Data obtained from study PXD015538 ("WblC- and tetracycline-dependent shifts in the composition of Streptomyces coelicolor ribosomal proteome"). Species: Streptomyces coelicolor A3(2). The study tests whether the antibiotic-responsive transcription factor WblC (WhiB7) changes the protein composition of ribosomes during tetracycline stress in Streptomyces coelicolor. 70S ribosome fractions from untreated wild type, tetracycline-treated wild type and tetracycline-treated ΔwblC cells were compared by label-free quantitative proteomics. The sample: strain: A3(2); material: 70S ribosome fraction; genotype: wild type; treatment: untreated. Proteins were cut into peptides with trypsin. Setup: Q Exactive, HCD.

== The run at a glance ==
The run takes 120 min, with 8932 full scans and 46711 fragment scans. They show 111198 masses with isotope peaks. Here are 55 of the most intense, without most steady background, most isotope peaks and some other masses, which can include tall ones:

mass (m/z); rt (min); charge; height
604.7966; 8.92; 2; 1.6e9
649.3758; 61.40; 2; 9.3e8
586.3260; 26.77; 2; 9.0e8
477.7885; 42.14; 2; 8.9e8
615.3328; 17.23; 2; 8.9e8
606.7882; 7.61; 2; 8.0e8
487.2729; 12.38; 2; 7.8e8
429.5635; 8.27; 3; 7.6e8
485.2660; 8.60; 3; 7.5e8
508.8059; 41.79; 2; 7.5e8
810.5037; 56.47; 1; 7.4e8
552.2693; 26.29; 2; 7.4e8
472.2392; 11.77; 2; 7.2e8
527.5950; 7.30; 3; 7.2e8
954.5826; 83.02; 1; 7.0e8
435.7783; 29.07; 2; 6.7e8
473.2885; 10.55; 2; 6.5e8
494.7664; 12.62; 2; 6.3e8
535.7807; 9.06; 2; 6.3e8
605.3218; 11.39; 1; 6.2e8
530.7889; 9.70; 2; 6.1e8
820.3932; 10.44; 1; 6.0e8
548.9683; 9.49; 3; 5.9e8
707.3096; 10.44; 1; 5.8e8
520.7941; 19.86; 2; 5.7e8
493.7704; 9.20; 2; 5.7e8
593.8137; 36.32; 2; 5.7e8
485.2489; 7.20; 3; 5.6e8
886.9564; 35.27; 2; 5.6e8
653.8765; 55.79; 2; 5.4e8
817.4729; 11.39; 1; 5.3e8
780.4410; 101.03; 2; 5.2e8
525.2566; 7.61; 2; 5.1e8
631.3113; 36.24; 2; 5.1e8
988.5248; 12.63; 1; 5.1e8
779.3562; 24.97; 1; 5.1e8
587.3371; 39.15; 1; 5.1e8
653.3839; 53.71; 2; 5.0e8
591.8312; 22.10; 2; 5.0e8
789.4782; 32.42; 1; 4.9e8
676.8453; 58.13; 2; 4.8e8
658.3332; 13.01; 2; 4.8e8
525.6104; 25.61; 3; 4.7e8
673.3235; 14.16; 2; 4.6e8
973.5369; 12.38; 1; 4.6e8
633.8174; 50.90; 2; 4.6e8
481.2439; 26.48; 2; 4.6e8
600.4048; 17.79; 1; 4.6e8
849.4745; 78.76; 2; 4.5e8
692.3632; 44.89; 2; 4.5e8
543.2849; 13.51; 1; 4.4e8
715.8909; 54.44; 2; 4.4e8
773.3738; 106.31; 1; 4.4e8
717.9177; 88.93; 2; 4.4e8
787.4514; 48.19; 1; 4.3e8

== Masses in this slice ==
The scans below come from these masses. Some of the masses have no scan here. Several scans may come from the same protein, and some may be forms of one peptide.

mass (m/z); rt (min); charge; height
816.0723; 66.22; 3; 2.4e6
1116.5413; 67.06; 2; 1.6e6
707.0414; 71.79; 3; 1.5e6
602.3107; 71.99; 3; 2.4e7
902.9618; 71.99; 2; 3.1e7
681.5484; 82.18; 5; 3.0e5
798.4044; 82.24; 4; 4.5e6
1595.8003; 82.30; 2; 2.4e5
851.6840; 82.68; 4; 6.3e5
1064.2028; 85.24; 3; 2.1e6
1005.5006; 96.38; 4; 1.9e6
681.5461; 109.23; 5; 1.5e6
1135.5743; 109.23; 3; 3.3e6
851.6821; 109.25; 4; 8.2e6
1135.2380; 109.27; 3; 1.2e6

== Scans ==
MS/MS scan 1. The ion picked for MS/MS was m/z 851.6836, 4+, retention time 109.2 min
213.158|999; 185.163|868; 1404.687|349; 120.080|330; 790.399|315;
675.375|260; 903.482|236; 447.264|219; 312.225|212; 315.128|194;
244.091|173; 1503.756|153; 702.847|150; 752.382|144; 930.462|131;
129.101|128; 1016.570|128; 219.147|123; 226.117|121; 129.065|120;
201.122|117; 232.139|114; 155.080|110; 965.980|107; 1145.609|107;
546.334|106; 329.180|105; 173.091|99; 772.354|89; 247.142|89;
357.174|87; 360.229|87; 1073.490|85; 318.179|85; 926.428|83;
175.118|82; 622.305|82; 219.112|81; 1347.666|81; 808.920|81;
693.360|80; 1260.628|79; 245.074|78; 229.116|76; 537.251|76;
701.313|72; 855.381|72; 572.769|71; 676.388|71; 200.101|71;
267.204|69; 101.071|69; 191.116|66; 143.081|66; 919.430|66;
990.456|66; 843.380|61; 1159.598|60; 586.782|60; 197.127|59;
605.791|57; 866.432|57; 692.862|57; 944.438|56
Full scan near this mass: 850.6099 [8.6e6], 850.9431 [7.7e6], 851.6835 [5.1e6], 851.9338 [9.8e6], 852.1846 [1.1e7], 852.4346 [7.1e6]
Call: VLVFATGDRAEAATAAGADIVGSDELIDEVSKGR
Probability correct: 99%
Protein: Large ribosomal subunit protein uL1 (rplA, P48950)
Interpreted peaks:
101.071  internal AG-CO
120.080  imm(F)
129.065  internal AG
143.081  internal AA
155.080  internal AT-H2O
173.091  internal AT
175.118  y1
185.163  a2
191.116  internal FA-CO
200.101  internal AAG
201.122  internal DI-CO
213.158  b2
219.112  internal FA
219.147  internal VF-CO
229.116  internal DI
232.139  y2
244.091  internal GAD
245.074  internal DE
247.142  internal VF
312.225  b3
315.128  internal AGAD
318.179  internal VFA
357.174  internal GADI
360.229  y3
447.264  y4
546.334  y5
622.305  y11-NH3^2+
675.375  y6
692.862  b14-H2O^2+
693.360  b14-H2O^2+ iso1
702.847  y13^2+
752.382  y14^2+
790.399  y7
808.920  y15^2+
866.432  y16^2+
903.482  y8
930.462  y18^2+
965.980  y19^2+
1016.570  y9
1145.609  y10
1159.598  b11
1260.628  y11
1347.666  y12
1404.687  y13
1503.756  y14

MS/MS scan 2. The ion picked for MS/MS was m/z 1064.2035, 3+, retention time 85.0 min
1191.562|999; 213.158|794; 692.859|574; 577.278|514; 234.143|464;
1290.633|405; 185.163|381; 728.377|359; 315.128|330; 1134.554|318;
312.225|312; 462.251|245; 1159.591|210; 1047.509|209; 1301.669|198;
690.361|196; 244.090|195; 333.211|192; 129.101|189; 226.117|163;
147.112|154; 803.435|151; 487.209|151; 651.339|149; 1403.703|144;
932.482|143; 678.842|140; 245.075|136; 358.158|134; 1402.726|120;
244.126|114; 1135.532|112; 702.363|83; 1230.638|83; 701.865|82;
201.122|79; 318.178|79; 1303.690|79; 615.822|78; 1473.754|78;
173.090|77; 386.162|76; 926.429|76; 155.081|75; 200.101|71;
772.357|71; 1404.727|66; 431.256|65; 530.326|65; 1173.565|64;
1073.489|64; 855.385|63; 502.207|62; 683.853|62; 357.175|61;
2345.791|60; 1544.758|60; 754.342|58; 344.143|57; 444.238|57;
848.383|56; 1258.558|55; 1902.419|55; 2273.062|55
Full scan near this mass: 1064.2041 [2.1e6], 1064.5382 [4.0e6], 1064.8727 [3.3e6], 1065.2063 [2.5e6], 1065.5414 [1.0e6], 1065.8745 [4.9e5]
Compared with scan 1, this peptide measures about 213.12 Da lighter. Recurring here: that scan's b2, b3 and b11. Moved by the same mass: that scan's y3 to 147.112 (y1 here), y4 to 234.143 (y2 here), y5 to 333.211 (y3 here), y6 to 462.251 (y4 here), y7 to 577.278 (y5 here).
Call: VLVFATGDRAEAATAAGADIVGSDELIDEVSK
Probability correct: 99%
Protein: Large ribosomal subunit protein uL1 (rplA, P48950)
Interpreted peaks:
129.101  y1-H2O
147.112  y1
155.081  internal AT-H2O
173.090  internal AT
185.163  a2
200.101  internal AAG
213.158  b2
226.117  internal AAT-H2O
234.143  y2
244.090  internal GAD
244.126  internal AAT
245.075  internal DE
312.225  b3
315.128  internal AGAD
318.178  internal VFA
333.211  y3
344.143  internal DEV
357.175  internal GADI
358.158  internal DEL
444.238  y4-H2O
462.251  y4
530.326  b5
577.278  y5
615.822  b12^2+
651.339  b13^2+
690.361  y6
692.859  b14-H2O^2+
701.865  b14^2+
702.363  y13^2+
728.377  b15-H2O^2+
932.482  y8
1047.509  y9
1134.554  y10
1159.591  b11
1173.565  y11-H2O
1191.562  y11
1230.638  b12
1290.633  y12
1301.669  b13
1402.726  b14
1403.703  y13
1473.754  b15

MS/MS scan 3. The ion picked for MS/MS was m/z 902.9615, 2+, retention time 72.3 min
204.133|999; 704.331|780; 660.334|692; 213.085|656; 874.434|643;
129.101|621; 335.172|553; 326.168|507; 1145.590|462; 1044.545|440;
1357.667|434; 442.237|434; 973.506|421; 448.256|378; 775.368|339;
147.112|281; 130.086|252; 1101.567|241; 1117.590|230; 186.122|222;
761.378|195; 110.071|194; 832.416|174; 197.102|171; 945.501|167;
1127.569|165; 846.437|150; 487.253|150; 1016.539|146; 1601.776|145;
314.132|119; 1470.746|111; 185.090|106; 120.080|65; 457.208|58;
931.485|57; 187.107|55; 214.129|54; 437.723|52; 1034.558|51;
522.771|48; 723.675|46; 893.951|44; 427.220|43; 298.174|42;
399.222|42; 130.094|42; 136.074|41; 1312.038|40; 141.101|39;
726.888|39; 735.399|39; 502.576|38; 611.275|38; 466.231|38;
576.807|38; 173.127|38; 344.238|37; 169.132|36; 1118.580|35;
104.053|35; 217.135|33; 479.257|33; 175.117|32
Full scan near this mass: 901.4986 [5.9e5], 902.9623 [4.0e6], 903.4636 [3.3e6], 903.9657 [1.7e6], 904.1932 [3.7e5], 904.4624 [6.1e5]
Call: GRLDFDAVVATPDLMGK
Probability correct: 99%
Protein: Large ribosomal subunit protein uL1 (rplA, P48950)
Interpreted peaks:
104.053  imm(M)
120.080  imm(F)
129.101  y1-H2O
130.086  y1-NH3
147.112  y1
185.090  internal PD-CO
186.122  y2-H2O
187.107  y2-NH3
197.102  b2-NH3
204.133  y2
213.085  internal PD
214.129  b2
314.132  internal TPD
326.168  internal PDL
335.172  y3
437.723  b8^2+
442.237  b4
448.256  y4
457.208  internal PDLM
487.253  b9^2+
522.771  b10^2+
660.334  y6
704.331  b6
761.378  y7
775.368  b7
832.416  y8
846.437  a8
874.434  b8
893.951  prec-H2O^2+
931.485  y9
973.506  b9
1016.539  a10
1044.545  b10
1117.590  a11
1127.569  b11-H2O
1145.590  b11
1357.667  b13
1470.746  b14
1601.776  b15

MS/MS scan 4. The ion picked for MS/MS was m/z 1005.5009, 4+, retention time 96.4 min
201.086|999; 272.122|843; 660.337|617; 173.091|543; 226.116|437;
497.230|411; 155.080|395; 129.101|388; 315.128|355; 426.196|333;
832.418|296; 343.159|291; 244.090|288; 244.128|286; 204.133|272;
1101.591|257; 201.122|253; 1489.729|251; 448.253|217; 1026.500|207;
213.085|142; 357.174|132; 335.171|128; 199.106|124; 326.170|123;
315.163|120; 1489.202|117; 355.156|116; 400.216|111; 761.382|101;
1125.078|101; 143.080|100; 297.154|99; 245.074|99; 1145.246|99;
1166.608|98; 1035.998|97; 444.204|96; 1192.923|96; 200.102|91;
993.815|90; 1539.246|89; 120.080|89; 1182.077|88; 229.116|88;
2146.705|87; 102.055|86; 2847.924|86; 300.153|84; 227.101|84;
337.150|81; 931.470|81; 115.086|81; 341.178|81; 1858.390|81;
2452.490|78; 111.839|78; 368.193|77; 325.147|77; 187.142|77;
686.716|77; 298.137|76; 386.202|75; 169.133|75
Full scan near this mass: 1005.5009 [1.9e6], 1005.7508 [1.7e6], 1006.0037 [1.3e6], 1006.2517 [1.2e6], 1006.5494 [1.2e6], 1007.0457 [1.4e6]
Call: AEAATAAGADIVGSDELIDEVSKGRLDFDAVVATPDLMGK picked at isotope +1
Probability correct: 90%
Protein: Large ribosomal subunit protein uL1 (rplA, P48950)
Interpreted peaks:
102.055  imm(E)
115.086  internal AA-CO
120.080  imm(F)
129.101  y1-H2O
143.080  internal AA
173.091  a2
199.106  internal TP
200.102  internal AAG
201.086  b2
201.122  internal DI-CO
204.133  y2
213.085  internal PD
229.116  internal DI
244.090  internal GAD
244.128  a3
245.074  internal DE
272.122  b3
300.153  internal ADI
315.128  internal AGAD
315.163  a4
325.147  b4-H2O
326.170  internal PDL
335.171  y3
343.159  b4
357.174  internal GADI
426.196  b5-H2O
444.204  b5
448.253  y4
497.230  b6-H2O
660.337  y6
761.382  y7
832.418  y8
1101.591  y11
1182.077  y22^2+

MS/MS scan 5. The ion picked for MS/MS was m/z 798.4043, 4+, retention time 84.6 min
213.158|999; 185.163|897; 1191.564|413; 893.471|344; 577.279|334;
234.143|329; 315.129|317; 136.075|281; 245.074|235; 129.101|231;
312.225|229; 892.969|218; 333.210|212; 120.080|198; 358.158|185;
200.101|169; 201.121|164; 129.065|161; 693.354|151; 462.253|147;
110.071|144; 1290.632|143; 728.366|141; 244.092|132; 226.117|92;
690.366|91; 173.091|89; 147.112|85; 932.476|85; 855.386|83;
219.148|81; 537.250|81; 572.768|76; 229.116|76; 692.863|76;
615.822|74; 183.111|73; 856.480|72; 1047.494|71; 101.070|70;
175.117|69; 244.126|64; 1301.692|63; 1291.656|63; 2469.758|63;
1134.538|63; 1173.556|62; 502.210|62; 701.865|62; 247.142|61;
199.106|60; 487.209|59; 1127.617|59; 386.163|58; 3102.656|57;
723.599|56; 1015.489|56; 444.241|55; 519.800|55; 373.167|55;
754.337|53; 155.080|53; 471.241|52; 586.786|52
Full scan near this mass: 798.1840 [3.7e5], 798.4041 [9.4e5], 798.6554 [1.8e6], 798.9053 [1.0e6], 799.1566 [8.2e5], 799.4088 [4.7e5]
Same neutral mass as scan 2, in a different charge state and at about the same time. Shared peaks include scan 2's y2, y3, y4, y5, y6, y10, y11 and y12.
Call: VLVFATGDRAEAATAAGADIVGSDELIDEVSK
Probability correct: 90%
Protein: Large ribosomal subunit protein uL1 (rplA, P48950)
Interpreted peaks:
101.070  internal AG-CO
120.080  imm(F)
129.065  internal AG
129.101  y1-H2O
147.112  y1
155.080  internal AT-H2O
173.091  internal AT
185.163  a2
200.101  internal AAG
201.121  internal DI-CO
213.158  b2
219.148  internal VF-CO
226.117  internal AAT-H2O
229.116  internal DI
234.143  y2
244.092  internal GAD
244.126  internal AAT
245.074  internal DE
247.142  internal VF
312.225  b3
315.129  internal AGAD
333.210  y3
358.158  internal DEL
373.167  internal EAAT
444.241  y4-H2O
462.253  y4
471.241  internal DELI
577.279  y5
615.822  b12^2+
690.366  y6
692.863  b14-H2O^2+
693.354  b14-NH3^2+
701.865  b14^2+
1134.538  y10
1173.556  y11-H2O
1191.564  y11
1290.632  y12

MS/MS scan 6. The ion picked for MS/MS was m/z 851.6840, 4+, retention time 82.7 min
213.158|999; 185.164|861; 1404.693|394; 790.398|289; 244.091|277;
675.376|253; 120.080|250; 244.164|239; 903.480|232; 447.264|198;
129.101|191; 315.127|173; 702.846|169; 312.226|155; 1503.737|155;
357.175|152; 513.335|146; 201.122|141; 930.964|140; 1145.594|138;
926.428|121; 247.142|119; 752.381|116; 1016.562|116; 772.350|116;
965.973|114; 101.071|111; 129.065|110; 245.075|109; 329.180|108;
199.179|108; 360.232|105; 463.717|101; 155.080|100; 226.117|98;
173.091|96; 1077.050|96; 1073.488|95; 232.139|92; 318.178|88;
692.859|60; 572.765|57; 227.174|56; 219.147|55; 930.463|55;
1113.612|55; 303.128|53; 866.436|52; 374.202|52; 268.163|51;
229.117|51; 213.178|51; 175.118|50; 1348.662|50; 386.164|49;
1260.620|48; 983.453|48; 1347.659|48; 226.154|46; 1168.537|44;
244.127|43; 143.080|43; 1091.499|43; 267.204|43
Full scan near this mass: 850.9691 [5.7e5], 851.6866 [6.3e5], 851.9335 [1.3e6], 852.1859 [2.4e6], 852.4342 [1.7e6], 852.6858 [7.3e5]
The same precursor as scan 1, but 27 min earlier. Recurring here: scan 1's y12, y13, y13^2+, y14, y14^2+, y16^2+, y18^2+ and y19^2+.
Call: VLVFATGDRAEAATAAGADIVGSDELIDEVSKGR
Probability correct: 99%
Protein: Large ribosomal subunit protein uL1 (rplA, P48950)
Interpreted peaks:
101.071  internal AG-CO
120.080  imm(F)
129.065  internal AG
143.080  internal AA
155.080  internal AT-H2O
173.091  internal AT
175.118  y1
185.164  a2
199.179  internal LI-CO
201.122  internal DI-CO
213.158  b2
219.147  internal VF-CO
226.117  internal AAT-H2O
227.174  internal LI
229.117  internal DI
232.139  y2
244.091  internal GAD
244.127  internal AAT
245.075  internal DE
247.142  internal VF
312.226  b3
315.127  internal AGAD
318.178  internal VFA
329.180  y6-H2O^2+
357.175  internal GADI
360.232  y3
447.264  y4
675.376  y6
692.859  b14-H2O^2+
702.846  y13^2+
752.381  y14^2+
790.398  y7
866.436  y16^2+
903.480  y8
930.463  y18^2+
965.973  y19^2+
1016.562  y9
1145.594  y10
1260.620  y11
1347.659  y12
1348.662  y12 iso1
1404.693  y13
1503.737  y14

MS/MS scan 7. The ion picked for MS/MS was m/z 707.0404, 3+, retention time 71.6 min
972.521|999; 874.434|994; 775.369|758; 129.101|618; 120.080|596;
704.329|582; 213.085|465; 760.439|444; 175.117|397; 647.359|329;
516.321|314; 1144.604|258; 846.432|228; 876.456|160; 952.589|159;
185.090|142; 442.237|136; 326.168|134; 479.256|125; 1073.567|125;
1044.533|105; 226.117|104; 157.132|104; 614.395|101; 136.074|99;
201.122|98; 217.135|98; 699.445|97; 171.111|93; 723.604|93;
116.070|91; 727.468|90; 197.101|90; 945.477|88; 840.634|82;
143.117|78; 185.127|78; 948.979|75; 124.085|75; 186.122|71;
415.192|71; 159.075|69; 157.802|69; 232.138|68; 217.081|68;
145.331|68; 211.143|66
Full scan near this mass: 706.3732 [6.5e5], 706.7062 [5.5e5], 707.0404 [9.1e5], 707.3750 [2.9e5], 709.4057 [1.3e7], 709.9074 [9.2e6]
Call: GRLDFDAVVATPDLMGKVGR picked at isotope +2
Probability correct: 99%
Protein: Large ribosomal subunit protein uL1 (rplA, P48950)
Interpreted peaks:
120.080  imm(F)
143.117  internal AV-CO
171.111  internal AV
175.117  y1
185.090  internal PD-CO
186.122  internal GK
197.101  b2-NH3
213.085  internal PD
232.138  y2
326.168  internal PDL
442.237  b4
516.321  y5
647.359  y6
704.329  b6
760.439  y7
775.369  b7
874.434  b8
972.521  y9
1044.533  b10
1073.567  y10
1144.604  y11

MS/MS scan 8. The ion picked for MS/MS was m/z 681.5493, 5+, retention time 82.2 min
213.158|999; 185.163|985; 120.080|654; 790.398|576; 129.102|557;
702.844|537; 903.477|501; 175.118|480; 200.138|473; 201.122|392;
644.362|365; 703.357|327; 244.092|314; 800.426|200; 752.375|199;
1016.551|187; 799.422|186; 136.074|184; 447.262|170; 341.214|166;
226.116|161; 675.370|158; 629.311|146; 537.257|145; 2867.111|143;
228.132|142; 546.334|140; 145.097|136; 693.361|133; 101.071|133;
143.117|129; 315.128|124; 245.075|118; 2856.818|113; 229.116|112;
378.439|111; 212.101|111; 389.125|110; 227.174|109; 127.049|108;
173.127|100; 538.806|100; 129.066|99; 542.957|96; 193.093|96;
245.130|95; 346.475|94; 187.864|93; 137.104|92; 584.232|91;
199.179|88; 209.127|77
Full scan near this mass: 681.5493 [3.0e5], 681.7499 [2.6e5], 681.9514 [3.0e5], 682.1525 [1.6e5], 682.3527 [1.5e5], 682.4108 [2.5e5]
The same neutral mass as scan 6, at another charge and at about the same time. Shared peaks include that scan's y1, y4, y6, y7, y8, y9, y13^2+ and y14^2+.
Call: VLVFATGDRAEAATAAGADIVGSDELIDEVSKGR
Probability correct: 90%
Protein: Large ribosomal subunit protein uL1 (rplA, P48950)
Interpreted peaks:
101.071  internal AG-CO
120.080  imm(F)
129.066  internal AG
175.118  y1
185.163  a2
199.179  internal LI-CO
201.122  internal DI-CO
213.158  b2
227.174  internal LI
229.116  internal DI
244.092  internal GAD
245.075  internal DE
315.128  internal AGAD
389.125  internal GSDE
447.262  y4
546.334  y5
675.370  y6
702.844  y13^2+
752.375  y14^2+
790.398  y7
903.477  y8
1016.551  y9

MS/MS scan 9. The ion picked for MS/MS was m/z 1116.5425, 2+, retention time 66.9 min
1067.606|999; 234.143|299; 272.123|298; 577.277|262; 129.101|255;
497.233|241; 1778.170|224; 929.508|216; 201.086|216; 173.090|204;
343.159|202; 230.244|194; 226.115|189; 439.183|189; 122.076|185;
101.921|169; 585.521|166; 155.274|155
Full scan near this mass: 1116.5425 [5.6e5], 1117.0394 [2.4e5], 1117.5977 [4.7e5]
Against scan 2, the neutral mass is about 958.52 Da lighter. The peaks in common include scan 2's y2 and y5. Shifted by that mass: that scan's b12 to 272.123 (b3 here), b13 to 343.159 (b4 here).
Call: AEAATAAGADIVGSDELIDEVSK
Probability correct: 60%
Protein: Large ribosomal subunit protein uL1 (rplA, P48950), if the peptide is right
Interpreted peaks:
129.101  y1-H2O
173.090  a2
201.086  b2
234.143  y2
272.123  b3
343.159  b4
497.233  b6-H2O
577.277  y5

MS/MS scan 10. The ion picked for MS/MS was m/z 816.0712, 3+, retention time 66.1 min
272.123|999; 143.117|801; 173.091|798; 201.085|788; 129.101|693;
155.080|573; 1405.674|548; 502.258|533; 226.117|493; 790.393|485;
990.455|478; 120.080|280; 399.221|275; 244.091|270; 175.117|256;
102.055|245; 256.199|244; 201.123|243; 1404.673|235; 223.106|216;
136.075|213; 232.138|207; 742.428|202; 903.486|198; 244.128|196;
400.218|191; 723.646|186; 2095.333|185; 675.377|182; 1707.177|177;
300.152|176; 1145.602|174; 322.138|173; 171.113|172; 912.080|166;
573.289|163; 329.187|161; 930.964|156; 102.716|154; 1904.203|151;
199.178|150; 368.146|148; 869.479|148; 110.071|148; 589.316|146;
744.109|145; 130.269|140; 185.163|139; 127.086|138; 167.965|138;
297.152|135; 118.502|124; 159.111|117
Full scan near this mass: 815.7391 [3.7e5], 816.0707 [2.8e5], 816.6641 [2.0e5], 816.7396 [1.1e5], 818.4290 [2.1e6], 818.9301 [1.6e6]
Call: AEAATAAGADIVGSDELIDEVSKGR picked at isotope +1
Probability correct: 90%
Protein: Large ribosomal subunit protein uL1 (rplA, P48950)
Interpreted peaks:
102.055  imm(E)
173.091  a2
175.117  y1
201.085  b2
232.138  y2
244.091  internal GAD
244.128  a3
272.123  b3
300.152  internal ADI
329.187  y6-H2O^2+
399.221  internal ADIV
675.377  y6
790.393  y7
903.486  y8
1145.602  y10
1404.673  y13
1405.674  y13 iso1

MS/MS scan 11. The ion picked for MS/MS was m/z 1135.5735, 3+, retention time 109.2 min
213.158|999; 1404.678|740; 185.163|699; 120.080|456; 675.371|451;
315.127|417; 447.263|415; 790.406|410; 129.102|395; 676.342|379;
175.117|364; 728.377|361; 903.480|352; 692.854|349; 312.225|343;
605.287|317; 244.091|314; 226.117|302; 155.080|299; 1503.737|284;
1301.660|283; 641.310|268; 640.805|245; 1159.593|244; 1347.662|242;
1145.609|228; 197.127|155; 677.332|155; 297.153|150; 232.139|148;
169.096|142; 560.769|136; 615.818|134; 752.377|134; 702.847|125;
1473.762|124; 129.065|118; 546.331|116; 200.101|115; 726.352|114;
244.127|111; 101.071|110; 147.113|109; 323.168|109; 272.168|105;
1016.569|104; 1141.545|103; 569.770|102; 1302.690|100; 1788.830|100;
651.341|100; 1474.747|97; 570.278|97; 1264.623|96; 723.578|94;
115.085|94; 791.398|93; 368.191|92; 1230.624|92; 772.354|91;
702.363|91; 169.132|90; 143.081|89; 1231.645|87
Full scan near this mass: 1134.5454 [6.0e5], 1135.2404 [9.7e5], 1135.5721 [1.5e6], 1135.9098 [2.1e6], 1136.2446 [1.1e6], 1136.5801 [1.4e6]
Call: VLVFATGDRAEAATAAGADIVGSDELIDEVSKGR picked at isotope +1
Probability correct: 85%
Protein: Large ribosomal subunit protein uL1 (rplA, P48950)
Interpreted peaks:
101.071  internal AG-CO
115.085  internal AA-CO
120.080  imm(F)
129.065  internal AG
143.081  internal AA
175.117  y1
185.163  a2
200.101  internal AAG
213.158  b2
226.117  internal AAT-H2O
232.139  y2
244.091  internal GAD
244.127  internal AAT
312.225  b3
315.127  internal AGAD
447.263  y4
546.331  y5
615.818  b12^2+
651.341  b13^2+
675.371  y6
692.854  b14-H2O^2+
702.847  y13^2+
728.377  b15-H2O^2+
752.377  y14^2+
790.406  y7
903.480  y8
1016.569  y9
1145.609  y10
1159.593  b11
1230.624  b12
1301.660  b13
1347.662  y12
1404.678  y13
1473.762  b15
1503.737  y14

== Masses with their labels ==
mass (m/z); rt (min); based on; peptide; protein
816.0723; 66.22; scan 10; AEAATAAGADIVGSDELIDEVSKGR picked at isotope +1; rplA
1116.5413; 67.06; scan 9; AEAATAAGADIVGSDELIDEVSK (uncertain); rplA, if the peptide is right
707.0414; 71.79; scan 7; GRLDFDAVVATPDLMGKVGR picked at isotope +2; rplA
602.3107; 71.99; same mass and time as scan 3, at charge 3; GRLDFDAVVATPDLMGK; rplA
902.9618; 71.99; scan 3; GRLDFDAVVATPDLMGK; rplA
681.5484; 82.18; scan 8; VLVFATGDRAEAATAAGADIVGSDELIDEVSKGR; rplA
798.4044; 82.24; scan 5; VLVFATGDRAEAATAAGADIVGSDELIDEVSK; rplA
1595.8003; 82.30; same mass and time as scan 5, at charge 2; VLVFATGDRAEAATAAGADIVGSDELIDEVSK; rplA
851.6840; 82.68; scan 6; VLVFATGDRAEAATAAGADIVGSDELIDEVSKGR; rplA
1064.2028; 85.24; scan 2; VLVFATGDRAEAATAAGADIVGSDELIDEVSK; rplA
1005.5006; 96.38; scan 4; AEAATAAGADIVGSDELIDEVSKGRLDFDAVVATPDLMGK picked at isotope +1; rplA
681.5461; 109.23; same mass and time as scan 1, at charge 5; VLVFATGDRAEAATAAGADIVGSDELIDEVSKGR; rplA
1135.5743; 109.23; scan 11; VLVFATGDRAEAATAAGADIVGSDELIDEVSKGR picked at isotope +1; rplA
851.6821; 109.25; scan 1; VLVFATGDRAEAATAAGADIVGSDELIDEVSKGR; rplA
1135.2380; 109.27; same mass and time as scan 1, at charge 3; VLVFATGDRAEAATAAGADIVGSDELIDEVSKGR; rplA

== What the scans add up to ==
- Scans 1, 2, 3, 4, 5, 6, 7, 8, 10 and 11: 6 peptides of Large ribosomal subunit protein uL1 (rplA, P48950). These scans cover residues 75-126 of its 241 residues. Scan 9 may belong here too.